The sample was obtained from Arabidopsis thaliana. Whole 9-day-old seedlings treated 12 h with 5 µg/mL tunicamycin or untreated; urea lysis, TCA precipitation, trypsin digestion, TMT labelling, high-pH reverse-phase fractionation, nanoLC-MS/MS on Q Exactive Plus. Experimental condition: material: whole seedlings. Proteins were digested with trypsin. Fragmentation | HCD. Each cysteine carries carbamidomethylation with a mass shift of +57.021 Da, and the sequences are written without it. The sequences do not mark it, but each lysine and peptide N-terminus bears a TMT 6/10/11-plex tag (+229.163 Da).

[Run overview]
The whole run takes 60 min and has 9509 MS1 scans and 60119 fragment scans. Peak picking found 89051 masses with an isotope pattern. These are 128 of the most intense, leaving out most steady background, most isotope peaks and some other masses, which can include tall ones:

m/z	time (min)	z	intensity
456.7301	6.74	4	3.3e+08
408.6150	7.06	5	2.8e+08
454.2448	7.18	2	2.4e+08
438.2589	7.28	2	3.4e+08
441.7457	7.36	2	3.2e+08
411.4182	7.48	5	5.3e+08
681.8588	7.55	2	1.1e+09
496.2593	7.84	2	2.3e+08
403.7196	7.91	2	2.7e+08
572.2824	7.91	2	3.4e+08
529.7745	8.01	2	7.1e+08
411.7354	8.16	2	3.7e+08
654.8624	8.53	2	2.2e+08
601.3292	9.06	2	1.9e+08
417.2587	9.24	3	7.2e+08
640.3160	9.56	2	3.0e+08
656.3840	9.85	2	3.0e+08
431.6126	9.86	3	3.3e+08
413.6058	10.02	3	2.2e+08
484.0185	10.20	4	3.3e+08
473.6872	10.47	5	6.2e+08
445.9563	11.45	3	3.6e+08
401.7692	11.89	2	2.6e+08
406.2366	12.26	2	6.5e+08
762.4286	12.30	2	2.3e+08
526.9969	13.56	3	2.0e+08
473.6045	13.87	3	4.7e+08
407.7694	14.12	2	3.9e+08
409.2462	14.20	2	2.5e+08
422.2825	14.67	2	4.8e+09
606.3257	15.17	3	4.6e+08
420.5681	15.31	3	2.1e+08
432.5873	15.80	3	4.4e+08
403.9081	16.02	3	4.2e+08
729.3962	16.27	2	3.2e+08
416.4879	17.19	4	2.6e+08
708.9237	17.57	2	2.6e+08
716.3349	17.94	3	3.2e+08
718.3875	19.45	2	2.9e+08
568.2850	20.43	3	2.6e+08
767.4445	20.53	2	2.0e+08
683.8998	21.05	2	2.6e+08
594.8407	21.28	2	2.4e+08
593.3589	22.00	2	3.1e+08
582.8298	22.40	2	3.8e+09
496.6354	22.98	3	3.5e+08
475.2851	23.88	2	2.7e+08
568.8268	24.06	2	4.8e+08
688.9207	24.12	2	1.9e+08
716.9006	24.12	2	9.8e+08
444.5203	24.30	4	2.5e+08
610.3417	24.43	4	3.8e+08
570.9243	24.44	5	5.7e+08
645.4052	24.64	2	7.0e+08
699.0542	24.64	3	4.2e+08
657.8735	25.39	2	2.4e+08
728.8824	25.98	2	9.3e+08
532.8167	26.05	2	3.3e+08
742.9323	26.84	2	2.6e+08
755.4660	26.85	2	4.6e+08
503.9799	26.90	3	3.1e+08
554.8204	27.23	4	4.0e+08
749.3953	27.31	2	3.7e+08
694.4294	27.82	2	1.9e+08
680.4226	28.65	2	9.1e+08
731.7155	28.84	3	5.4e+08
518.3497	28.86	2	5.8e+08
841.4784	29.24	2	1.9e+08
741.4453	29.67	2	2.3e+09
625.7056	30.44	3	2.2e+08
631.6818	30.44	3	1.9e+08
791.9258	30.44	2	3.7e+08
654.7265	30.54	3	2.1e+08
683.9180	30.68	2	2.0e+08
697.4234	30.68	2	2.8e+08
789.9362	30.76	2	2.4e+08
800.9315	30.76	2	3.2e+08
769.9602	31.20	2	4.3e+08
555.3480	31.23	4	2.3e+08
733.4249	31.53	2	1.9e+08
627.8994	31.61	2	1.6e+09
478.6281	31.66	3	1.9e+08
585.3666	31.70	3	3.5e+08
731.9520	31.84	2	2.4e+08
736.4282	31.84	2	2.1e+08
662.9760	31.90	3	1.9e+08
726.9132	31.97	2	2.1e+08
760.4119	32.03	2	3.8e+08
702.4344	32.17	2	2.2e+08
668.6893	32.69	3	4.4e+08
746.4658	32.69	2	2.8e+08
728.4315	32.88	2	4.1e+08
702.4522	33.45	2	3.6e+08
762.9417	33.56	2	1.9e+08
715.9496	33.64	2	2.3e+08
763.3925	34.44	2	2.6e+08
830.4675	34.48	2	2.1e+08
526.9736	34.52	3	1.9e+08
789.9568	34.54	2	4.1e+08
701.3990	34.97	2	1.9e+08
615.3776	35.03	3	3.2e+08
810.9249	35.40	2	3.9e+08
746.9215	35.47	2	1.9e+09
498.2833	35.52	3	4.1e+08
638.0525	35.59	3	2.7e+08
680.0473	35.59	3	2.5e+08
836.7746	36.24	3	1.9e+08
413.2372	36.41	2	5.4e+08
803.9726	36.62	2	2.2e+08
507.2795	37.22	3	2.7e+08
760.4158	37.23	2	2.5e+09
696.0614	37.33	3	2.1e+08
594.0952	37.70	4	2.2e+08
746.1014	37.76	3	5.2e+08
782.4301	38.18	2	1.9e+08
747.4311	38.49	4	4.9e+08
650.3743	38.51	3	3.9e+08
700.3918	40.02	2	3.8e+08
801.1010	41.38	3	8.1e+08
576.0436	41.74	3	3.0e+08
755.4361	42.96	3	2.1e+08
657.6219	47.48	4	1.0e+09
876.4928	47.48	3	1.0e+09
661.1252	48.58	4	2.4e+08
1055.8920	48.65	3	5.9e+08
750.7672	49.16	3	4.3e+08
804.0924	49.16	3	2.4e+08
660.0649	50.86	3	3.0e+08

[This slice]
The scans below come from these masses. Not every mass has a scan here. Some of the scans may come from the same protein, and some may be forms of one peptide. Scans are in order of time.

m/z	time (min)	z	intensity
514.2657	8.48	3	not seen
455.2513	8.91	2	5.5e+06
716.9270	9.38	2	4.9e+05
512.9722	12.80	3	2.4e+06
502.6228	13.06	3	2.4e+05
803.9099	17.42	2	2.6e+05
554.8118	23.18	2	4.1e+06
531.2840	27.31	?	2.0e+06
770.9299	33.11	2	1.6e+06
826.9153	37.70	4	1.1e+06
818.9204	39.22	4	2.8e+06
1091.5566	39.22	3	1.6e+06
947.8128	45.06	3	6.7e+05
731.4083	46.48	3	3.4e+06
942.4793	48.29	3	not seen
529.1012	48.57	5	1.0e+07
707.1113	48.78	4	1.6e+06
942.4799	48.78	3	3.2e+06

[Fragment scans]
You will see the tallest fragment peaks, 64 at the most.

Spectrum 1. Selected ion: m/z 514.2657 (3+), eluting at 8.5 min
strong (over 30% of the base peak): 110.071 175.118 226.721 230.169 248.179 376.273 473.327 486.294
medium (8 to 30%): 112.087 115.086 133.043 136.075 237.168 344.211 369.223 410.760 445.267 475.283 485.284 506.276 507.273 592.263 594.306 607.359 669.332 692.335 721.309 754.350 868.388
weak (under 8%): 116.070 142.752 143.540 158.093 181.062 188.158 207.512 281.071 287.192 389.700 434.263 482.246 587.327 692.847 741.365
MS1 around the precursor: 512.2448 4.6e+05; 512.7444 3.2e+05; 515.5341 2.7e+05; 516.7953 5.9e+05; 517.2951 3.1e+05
Peptide: NYSCNEAPK [highly likely]
Protein: Serine/threonine-protein kinase EDR1 (EDR1, Q9FPR3)
Explained peaks:
230.169	whole tag
473.327	y2
376.273	y1
133.043	imm(C(cam))
237.168	y2++
594.306	b3
868.388	b5
507.273	b2
136.075	imm(Y)
754.350	b4
344.211	b1

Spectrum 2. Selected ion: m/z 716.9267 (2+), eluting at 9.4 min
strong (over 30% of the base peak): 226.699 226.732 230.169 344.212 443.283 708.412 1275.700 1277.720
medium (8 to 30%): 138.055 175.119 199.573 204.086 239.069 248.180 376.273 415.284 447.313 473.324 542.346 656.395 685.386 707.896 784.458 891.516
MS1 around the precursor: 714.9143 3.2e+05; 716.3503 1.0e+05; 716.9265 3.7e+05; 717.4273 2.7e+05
Peptide: NVVNQTTAK [almost certain]
Protein: Brefeldin A-inhibited guanine nucleotide-exchange protein 2 (BIG2, Q9LZX8)
Explained peaks:
230.169	whole tag
344.212	b1
443.283	b2
708.412	parent-NH3++
415.284	a2
542.346	b3
447.313	y2
891.516	y6
376.273	y1
784.458	b5
656.395	b4

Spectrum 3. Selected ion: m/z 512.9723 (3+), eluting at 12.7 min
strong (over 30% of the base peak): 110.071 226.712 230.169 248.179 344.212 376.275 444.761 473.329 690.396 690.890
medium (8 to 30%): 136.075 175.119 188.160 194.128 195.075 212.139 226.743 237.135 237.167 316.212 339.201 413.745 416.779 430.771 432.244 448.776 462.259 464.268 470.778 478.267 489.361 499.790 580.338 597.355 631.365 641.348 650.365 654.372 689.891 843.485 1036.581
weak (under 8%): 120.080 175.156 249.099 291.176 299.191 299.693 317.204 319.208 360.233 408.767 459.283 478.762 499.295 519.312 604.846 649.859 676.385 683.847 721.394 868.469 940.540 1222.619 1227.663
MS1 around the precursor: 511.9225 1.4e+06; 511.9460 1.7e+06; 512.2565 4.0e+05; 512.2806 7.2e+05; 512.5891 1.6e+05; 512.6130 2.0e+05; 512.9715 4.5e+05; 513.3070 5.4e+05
Peptide: NPRPPCIPK [almost certain]
Protein: soluble epoxide hydrolase (At4g02340, A0A178V3C7)
Explained peaks:
230.169	whole tag
473.329	y2
376.275	y1
344.212	b1
580.338	b3-NH3
597.355	b3
316.212	a1
470.778	y6++
843.485	y5
413.745	y5-NH3++
339.201	b4-NH3++
237.167	y2++
462.259	y6-NH3++
940.540	y6
676.385	b4-H2O
299.191	b3++

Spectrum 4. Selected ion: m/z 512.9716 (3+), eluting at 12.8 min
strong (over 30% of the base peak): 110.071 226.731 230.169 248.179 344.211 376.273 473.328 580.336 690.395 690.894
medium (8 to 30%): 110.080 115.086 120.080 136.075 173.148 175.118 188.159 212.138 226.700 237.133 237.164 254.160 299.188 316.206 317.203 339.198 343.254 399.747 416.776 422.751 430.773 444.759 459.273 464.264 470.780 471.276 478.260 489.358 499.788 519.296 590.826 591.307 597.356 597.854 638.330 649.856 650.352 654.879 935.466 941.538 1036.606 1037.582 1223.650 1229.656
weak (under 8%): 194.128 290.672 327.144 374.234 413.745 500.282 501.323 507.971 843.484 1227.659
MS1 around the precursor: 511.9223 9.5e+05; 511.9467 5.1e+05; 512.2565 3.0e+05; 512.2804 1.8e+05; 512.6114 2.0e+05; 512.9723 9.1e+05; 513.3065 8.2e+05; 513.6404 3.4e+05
The same precursor as scan 3 and at about the same time. The peaks in common include that scan's b1, b3, b3++, y1, y2, y2++, y5 and y6++.
Peptide: NPRPPCIPK [almost certain]
Protein: soluble epoxide hydrolase (At4g02340, A0A178V3C7)
Explained peaks:
230.169	whole tag
473.328	y2
376.273	y1
344.211	b1
580.336	b3-NH3
339.198	b4-NH3++
316.206	a1
299.188	b3++
597.356	b3
237.164	y2++
470.780	y6++
843.484	y5
290.672	b3-NH3++
413.745	y5-NH3++

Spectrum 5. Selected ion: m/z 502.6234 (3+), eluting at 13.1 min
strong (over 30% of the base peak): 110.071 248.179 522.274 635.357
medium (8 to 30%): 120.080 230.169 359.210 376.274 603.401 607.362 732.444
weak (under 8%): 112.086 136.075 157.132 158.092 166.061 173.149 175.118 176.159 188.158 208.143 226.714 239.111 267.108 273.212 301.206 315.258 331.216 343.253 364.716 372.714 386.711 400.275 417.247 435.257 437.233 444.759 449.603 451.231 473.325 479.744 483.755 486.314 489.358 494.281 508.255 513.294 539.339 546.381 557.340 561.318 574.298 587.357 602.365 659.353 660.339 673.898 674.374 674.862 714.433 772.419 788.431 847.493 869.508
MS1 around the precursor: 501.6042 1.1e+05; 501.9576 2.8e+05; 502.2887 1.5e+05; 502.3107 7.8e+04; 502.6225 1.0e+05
Peptide: EYIHEGGLK isolated at M+2 [almost certain]
Protein: soluble epoxide hydrolase (At4g02340, A0A178V3C7)
Explained peaks:
110.071	imm(H)
635.357	b3
522.274	b2
230.169	whole tag
603.401	y4
376.274	y1
732.444	y5
359.210	b1
607.362	a3
546.381	y3
386.711	b4++
136.075	imm(Y)
494.281	a2
714.433	y5-H2O
489.358	y2
451.231	b5++
435.257	y6++
772.419	b4
239.111	internal-HE-CO
267.108	internal-HE
331.216	a1
869.508	y6
508.255	b7++
479.744	b6++

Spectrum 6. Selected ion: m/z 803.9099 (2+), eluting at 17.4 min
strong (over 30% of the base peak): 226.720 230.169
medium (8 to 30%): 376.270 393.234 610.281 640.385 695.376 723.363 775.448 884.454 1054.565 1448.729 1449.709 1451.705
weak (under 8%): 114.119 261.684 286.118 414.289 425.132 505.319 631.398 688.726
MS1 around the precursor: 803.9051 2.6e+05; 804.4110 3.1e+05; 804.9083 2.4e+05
Peptide: YCGISYEEK [almost certain]
Protein: 3'-5' exonuclease domain-containing protein / K homology domain-containing protein / KH domain-containing protein (At2g25910, A0A654EXC5)
Explained peaks:
230.169	whole tag
393.234	b1
610.281	b3
376.270	y1
884.454	y5
723.363	b4
695.376	a4
1054.565	y7
505.319	y2

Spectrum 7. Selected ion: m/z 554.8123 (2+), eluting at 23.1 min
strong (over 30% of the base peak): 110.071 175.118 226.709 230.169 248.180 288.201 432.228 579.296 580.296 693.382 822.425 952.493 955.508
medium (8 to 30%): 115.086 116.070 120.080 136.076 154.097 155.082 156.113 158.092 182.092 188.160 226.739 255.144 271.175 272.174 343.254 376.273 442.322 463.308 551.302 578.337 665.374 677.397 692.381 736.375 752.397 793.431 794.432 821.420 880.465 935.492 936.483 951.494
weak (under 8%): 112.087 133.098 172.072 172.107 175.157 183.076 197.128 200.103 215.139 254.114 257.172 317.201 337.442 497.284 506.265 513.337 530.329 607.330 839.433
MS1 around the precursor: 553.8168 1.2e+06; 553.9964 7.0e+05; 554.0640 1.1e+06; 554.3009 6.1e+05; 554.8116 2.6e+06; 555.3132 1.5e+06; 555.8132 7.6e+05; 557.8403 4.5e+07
Peptide: SDFIEIR [almost certain]
Protein: tRNA (adenine(58)-N(1))-methyltransferase (T15N1_90, Q9LYK0)
Explained peaks:
175.118	y1
288.201	y2
230.169	whole tag
432.228	b2
579.296	b3
158.092	y1-NH3
120.080	imm(F)
821.420	b5
677.397	y5
692.381	b4
793.431	a5
551.302	a3
271.175	y2-NH3
112.087	imm(R-NH3)
317.201	b1
530.329	y4

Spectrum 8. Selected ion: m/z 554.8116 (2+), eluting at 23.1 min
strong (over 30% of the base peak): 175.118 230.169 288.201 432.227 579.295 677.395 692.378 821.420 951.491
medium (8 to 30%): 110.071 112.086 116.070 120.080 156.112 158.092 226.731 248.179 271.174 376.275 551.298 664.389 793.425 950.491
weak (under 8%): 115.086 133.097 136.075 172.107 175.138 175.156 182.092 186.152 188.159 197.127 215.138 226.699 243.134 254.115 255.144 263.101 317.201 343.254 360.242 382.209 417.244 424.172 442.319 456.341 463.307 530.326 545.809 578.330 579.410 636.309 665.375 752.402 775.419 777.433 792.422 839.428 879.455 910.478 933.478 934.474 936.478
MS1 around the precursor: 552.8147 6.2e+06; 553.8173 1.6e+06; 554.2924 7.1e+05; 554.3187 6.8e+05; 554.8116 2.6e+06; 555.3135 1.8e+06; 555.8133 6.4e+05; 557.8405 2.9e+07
Same precursor as scan 7 and at about the same time. The peaks in common include that scan's b2, b3, b4, b5, y1, y2, y4 and y5.
Peptide: SDFIEIR [almost certain]
Protein: tRNA (adenine(58)-N(1))-methyltransferase (T15N1_90, Q9LYK0)
Explained peaks:
288.201	y2
175.118	y1
579.295	b3
821.420	b5
432.227	b2
692.378	b4
230.169	whole tag
677.395	y5
158.092	y1-NH3
793.425	a5
120.080	imm(F)
271.174	y2-NH3
664.389	a4
551.298	a3
112.086	imm(R-NH3)
317.201	b1
792.422	y6
215.138	internal-IE-CO
243.134	internal-IE
417.244	y3
263.101	internal-DF
530.326	y4
545.809	parent-H2O++

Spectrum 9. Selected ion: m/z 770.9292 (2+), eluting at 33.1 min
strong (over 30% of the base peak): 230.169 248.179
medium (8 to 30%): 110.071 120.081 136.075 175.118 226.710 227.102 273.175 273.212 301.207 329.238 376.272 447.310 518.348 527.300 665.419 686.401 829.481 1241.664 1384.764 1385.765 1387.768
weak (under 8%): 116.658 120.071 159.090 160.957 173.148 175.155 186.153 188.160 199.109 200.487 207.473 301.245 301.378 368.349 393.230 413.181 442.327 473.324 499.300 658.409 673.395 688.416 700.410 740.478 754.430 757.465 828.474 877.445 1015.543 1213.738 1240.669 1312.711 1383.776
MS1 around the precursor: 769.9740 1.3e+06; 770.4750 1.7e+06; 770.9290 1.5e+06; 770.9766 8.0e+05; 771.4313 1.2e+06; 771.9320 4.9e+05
Peptide: APEWYFAAK [almost certain]
Protein: Cellulose synthase A catalytic subunit 3 [UDP-forming] (CESA3, Q941L0)
Explained peaks:
230.169	whole tag
273.212	a1
301.207	b1
376.272	y1
518.348	y3
120.081	imm(F)
136.075	imm(Y)
527.300	b3
665.419	y4
447.310	y2
828.474	y5
159.090	imm(W)
1240.669	y8
499.300	a3
413.181	internal-PEW

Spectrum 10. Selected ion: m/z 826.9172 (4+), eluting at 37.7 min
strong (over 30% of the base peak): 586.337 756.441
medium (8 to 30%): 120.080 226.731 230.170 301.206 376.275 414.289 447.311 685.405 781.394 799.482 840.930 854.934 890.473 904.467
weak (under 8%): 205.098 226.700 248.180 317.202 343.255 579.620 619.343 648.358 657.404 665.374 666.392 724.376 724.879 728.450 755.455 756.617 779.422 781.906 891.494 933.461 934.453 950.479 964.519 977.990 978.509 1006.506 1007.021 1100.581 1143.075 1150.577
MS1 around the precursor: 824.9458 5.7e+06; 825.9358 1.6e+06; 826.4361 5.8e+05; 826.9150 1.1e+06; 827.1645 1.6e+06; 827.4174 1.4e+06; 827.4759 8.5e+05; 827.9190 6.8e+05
Peptide: SGPYGQIFRPDNFVFGQSGAGNNW(diox)AK [about even]
Protein: Tubulin beta-7 chain (TUBB7, P29515) (or a close relative), if the peptide is right
Explained peaks:
120.080	imm(F)
230.170	whole tag
854.934	b13++
904.467	b14++
447.311	y2
376.275	y1
781.394	b12++
724.879	b11++ M+1
724.376	b11++
781.906	b12++ M+1
1007.021	b16++ M+1
950.479	y6
977.990	b15++
648.358	y3-NH3
665.374	y3
779.422	y4
1006.506	b16++
933.461	y6-NH3
317.202	b1
934.453	y6-NH3 M+1

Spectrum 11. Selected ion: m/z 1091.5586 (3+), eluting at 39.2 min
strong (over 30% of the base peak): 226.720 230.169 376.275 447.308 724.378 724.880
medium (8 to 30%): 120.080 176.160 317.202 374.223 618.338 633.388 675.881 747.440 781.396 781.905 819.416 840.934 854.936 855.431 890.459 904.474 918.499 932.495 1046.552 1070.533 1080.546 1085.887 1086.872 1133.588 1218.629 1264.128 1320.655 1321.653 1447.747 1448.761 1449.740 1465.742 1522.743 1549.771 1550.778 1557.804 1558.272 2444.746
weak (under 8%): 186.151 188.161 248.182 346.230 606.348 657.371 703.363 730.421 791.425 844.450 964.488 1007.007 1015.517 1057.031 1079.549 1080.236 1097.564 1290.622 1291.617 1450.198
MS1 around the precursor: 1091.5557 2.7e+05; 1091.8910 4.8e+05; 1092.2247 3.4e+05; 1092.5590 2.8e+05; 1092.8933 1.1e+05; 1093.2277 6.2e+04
Peptide: SGPYGQIFRPDNFVFGQSGAGNNWAK [almost certain]
Protein: Tubulin beta-7 chain (TUBB7, P29515) (or a close relative)
Explained peaks:
230.169	whole tag
724.880	b11++ M+1
376.275	y1
724.378	b11++
447.308	y2
1085.887	parent-NH3+++
633.388	y3
1133.588	y9
1046.552	y8
317.202	b1
918.499	y6
855.431	b13++ M+1
932.495	b7
819.416	b6
1218.629	b9-NH3
1070.533	b17++
374.223	b2
1465.742	y12
618.338	b9++
1449.740	b11 M+2
747.440	y4
1320.655	b23++
904.474	b14++
120.080	imm(F)
1448.761	b11 M+1
781.905	b12++ M+1
854.936	b13++
1447.747	b11
781.396	b12++
1097.564	y18++
1450.198	y24++
1079.549	b8
844.450	y5-NH3
730.421	y4-NH3
791.425	a6
346.230	a2

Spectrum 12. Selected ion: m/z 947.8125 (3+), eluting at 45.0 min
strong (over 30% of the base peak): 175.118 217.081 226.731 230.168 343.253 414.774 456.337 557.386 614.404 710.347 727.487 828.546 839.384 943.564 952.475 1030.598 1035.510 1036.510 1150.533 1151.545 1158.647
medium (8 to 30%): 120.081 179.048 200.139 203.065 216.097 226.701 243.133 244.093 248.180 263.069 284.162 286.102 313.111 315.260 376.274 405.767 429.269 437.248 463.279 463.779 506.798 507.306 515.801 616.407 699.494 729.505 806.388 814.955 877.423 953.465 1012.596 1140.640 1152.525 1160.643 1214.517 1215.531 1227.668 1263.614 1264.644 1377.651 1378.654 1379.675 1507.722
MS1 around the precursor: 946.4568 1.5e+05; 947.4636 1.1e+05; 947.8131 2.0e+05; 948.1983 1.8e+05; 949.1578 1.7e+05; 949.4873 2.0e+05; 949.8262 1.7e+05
Peptide: ILTGLTDSQLENLDM(ox)IEGSEYVR [almost certain]
Protein: Putative gamma-glutamylcyclotransferase (AT9943_LOCUS12346, A0A7G2EP85)
Explained peaks:
614.404	b4
727.487	b5
710.347	y6
839.384	y7
943.564	b7
1151.545	y10-CH4SO M+1
230.168	whole tag
1150.533	y10-CH4SO
1158.647	b9
175.118	y1
828.546	b6
343.253	b1
557.386	b3
1036.510	y9-CH4SO M+1
952.475	y8
456.337	b2
1035.510	y9-CH4SO
1030.598	b8
217.081	internal-TD
315.260	a1
953.465	y8 M+1
437.248	y3
243.133	internal-LE
203.065	internal-DS
216.097	internal-SQ
1378.654	y12-CH4SO M+1
699.494	a5
1215.531	y10 M+1
244.093	internal-EN
1263.614	y11-CH4SO
1377.651	y12-CH4SO
1214.517	y10
1379.675	y12-CH4SO M+2
1012.596	b8-H2O
1140.640	b9-H2O
263.069	internal-DM(ox)

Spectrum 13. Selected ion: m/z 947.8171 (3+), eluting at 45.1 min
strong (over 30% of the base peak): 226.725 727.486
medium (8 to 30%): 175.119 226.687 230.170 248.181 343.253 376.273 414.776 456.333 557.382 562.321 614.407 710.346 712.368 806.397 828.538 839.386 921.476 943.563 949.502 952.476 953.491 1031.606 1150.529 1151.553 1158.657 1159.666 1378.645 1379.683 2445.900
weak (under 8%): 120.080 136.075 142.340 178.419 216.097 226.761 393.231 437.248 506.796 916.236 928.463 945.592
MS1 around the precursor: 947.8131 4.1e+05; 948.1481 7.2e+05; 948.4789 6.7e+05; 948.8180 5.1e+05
Same precursor as scan 12 and at about the same time. Shared peaks include scan 12's b6, b7, b9, y1, y3, y6, y7 and y8.
Peptide: ILTGLTDSQLENLDM(ox)IEGSEYVR [almost certain]
Protein: Putative gamma-glutamylcyclotransferase (AT9943_LOCUS12346, A0A7G2EP85)
Explained peaks:
727.486	b5
230.170	whole tag
614.407	b4
175.119	y1
943.563	b7
839.386	y7
828.538	b6
710.346	y6
557.382	b3
952.476	y8
456.333	b2
1150.529	y10-CH4SO
1158.657	b9
343.253	b1
953.491	y8 M+1
136.075	imm(Y)
437.248	y3

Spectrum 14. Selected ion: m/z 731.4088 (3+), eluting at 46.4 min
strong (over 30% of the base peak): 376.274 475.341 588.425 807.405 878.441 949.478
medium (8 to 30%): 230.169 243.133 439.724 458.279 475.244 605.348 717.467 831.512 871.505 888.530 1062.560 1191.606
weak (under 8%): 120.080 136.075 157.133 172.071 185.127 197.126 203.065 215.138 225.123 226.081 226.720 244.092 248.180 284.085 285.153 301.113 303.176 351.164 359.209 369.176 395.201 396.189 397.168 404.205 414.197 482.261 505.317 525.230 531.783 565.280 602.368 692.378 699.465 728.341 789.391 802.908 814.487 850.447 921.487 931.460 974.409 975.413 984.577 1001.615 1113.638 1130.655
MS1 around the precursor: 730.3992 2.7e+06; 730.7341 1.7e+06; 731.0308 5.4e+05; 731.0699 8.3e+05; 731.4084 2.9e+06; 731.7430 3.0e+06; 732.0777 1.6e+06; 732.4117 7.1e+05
Peptide: EVFSDAAIELGNELVK [almost certain]
Protein: Cytokinin riboside 5'-monophosphate phosphoribohydrolase LOG8 (LOG8, Q84MC2)
Explained peaks:
949.478	b7
376.274	y1
807.405	b5
475.341	y2
878.441	b6
588.425	y3
888.530	y6
230.169	whole tag
1062.560	b8
1191.606	b9
458.279	b2
605.348	b3
717.467	y4
831.512	y5
243.133	internal-IE
871.505	y6-NH3
301.113	internal-GNE
120.080	imm(F)
215.138	internal-IE-CO
359.209	b1
1001.615	y7
244.092	internal-NE
921.487	a7
172.071	internal-GN
692.378	b4
699.465	y4-H2O
414.197	internal-ELGN
225.123	internal-IE-H2O
1130.655	y8
931.460	b7-H2O
1113.638	y8-NH3
185.127	internal-AI
285.153	internal-LGN
157.133	internal-AI-CO
850.447	a6
226.081	internal-NE-H2O
203.065	internal-SD
814.487	y5-NH3
789.391	b5-H2O

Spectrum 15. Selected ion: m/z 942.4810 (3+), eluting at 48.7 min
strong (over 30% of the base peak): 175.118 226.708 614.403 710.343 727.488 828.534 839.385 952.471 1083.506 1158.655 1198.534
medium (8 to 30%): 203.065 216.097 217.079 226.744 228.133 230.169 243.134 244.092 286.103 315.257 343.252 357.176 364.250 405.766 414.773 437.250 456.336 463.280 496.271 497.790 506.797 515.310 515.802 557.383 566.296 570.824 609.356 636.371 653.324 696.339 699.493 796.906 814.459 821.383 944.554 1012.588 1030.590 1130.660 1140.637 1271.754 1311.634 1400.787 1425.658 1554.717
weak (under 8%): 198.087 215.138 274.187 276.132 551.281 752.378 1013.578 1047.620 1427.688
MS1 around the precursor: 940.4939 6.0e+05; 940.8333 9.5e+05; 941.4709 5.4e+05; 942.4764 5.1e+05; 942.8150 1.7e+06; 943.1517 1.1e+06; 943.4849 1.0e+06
Against scan 12, this peptide measures about 15.99 Da lighter. Recurring here: scan 12's b6, b8, b9, y1, y3, y6, y7 and y8. Shifted by that mass: scan 12's y10 to 1198.534.
Peptide: ILTGLTDSQLENLDMIEGSEYVR [almost certain]
Protein: Putative gamma-glutamylcyclotransferase (AT9943_LOCUS12346, A0A7G2EP85)
Explained peaks:
727.488	b5
839.385	y7
614.403	b4
710.343	y6
1198.534	y10
1158.655	b9
828.534	b6
1083.506	y9
175.118	y1
952.471	y8
557.383	b3
343.252	b1
437.250	y3
1425.658	y12
456.336	b2
1030.590	b8
217.079	internal-TD
699.493	a5
1012.588	b8-H2O
1554.717	y13
1140.637	b9-H2O
228.133	internal-NL
216.097	internal-SQ
230.169	whole tag
243.134	internal-LE
1311.634	y11
357.176	internal-LEN
821.383	y7-H2O
1130.660	a9
244.092	internal-EN
203.065	internal-DS
653.324	y5
315.257	a1
566.296	y4
1400.787	b11
198.087	internal-SQ-H2O
274.187	y2
215.138	internal-LT
1013.578	b8-H2O M+1

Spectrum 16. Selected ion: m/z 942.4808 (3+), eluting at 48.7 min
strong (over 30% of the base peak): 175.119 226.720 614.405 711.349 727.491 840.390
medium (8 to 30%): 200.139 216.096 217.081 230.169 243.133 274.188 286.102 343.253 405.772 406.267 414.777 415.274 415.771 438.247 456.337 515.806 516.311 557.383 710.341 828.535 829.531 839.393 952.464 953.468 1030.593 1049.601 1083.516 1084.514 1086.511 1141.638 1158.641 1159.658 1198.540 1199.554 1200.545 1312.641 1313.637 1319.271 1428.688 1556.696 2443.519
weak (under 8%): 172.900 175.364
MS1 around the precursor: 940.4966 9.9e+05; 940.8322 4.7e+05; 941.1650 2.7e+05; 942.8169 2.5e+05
Same precursor as scan 15 and at about the same time. Recurring here: scan 15's b9, y1, y2, y6, y7, y8, y9 and y10.
Peptide: ILTGLTDSQLENLDMIEGSEYVR [almost certain]
Protein: Putative gamma-glutamylcyclotransferase (AT9943_LOCUS12346, A0A7G2EP85)
Explained peaks:
614.405	b4
727.491	b5
175.119	y1
839.393	y7
710.341	y6
557.383	b3
230.169	whole tag
828.535	b6
456.337	b2
1198.540	y10
952.464	y8
1030.593	b8
343.253	b1
1141.638	b9-NH3
1158.641	b9
1083.516	y9
274.188	y2

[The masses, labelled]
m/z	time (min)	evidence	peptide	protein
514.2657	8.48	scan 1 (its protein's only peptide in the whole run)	NYSCNEAPK	EDR1 (rests on one peptide)
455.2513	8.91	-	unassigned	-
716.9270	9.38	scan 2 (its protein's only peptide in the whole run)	NVVNQTTAK	BIG2 (rests on one peptide)
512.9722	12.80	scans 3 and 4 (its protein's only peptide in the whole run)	NPRPPCIPK	soluble epoxide hydrolase (A0A178V3C7) (rests on one peptide)
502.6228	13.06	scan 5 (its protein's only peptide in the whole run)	EYIHEGGLK isolated at M+2	soluble epoxide hydrolase (A0A178V3C7) (rests on one peptide)
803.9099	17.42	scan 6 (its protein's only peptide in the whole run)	YCGISYEEK	3'-5' exonuclease domain-containing protein / K homology domain-containing protein / KH domain-containing protein (A0A654EXC5) (rests on one peptide)
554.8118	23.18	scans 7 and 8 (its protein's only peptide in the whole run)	SDFIEIR	tRNA (adenine(58)-N(1))-methyltransferase (Q9LYK0) (rests on one peptide)
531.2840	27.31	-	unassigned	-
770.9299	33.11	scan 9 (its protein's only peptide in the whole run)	APEWYFAAK	CESA3 (rests on one peptide)
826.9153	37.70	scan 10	SGPYGQIFRPDNFVFGQSGAGNNW(diox)AK (only a guess)	TUBB7 (or a close relative), if the peptide is right
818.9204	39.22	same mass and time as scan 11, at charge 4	SGPYGQIFRPDNFVFGQSGAGNNWAK	TUBB7 (or a close relative)
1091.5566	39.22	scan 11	SGPYGQIFRPDNFVFGQSGAGNNWAK	TUBB7 (or a close relative)
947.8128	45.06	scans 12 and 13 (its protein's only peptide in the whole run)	ILTGLTDSQLENLDM(ox)IEGSEYVR	Putative gamma-glutamylcyclotransferase (A0A7G2EP85) (rests on one peptide)
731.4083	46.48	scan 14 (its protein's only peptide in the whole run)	EVFSDAAIELGNELVK	LOG8 (rests on one peptide)
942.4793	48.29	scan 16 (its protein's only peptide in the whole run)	ILTGLTDSQLENLDMIEGSEYVR	Putative gamma-glutamylcyclotransferase (A0A7G2EP85) (rests on one peptide)
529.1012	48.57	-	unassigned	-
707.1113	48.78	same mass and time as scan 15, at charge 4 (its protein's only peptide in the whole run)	ILTGLTDSQLENLDMIEGSEYVR	Putative gamma-glutamylcyclotransferase (A0A7G2EP85) (rests on one peptide)
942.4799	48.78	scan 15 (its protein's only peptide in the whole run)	ILTGLTDSQLENLDMIEGSEYVR	Putative gamma-glutamylcyclotransferase (A0A7G2EP85) (rests on one peptide)

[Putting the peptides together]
- Scans 3, 4 and 5: 2 peptides of soluble epoxide hydrolase (At4g02340, A0A178V3C7). These scans cover residues 181-189 and 270-278 of its 324 residues.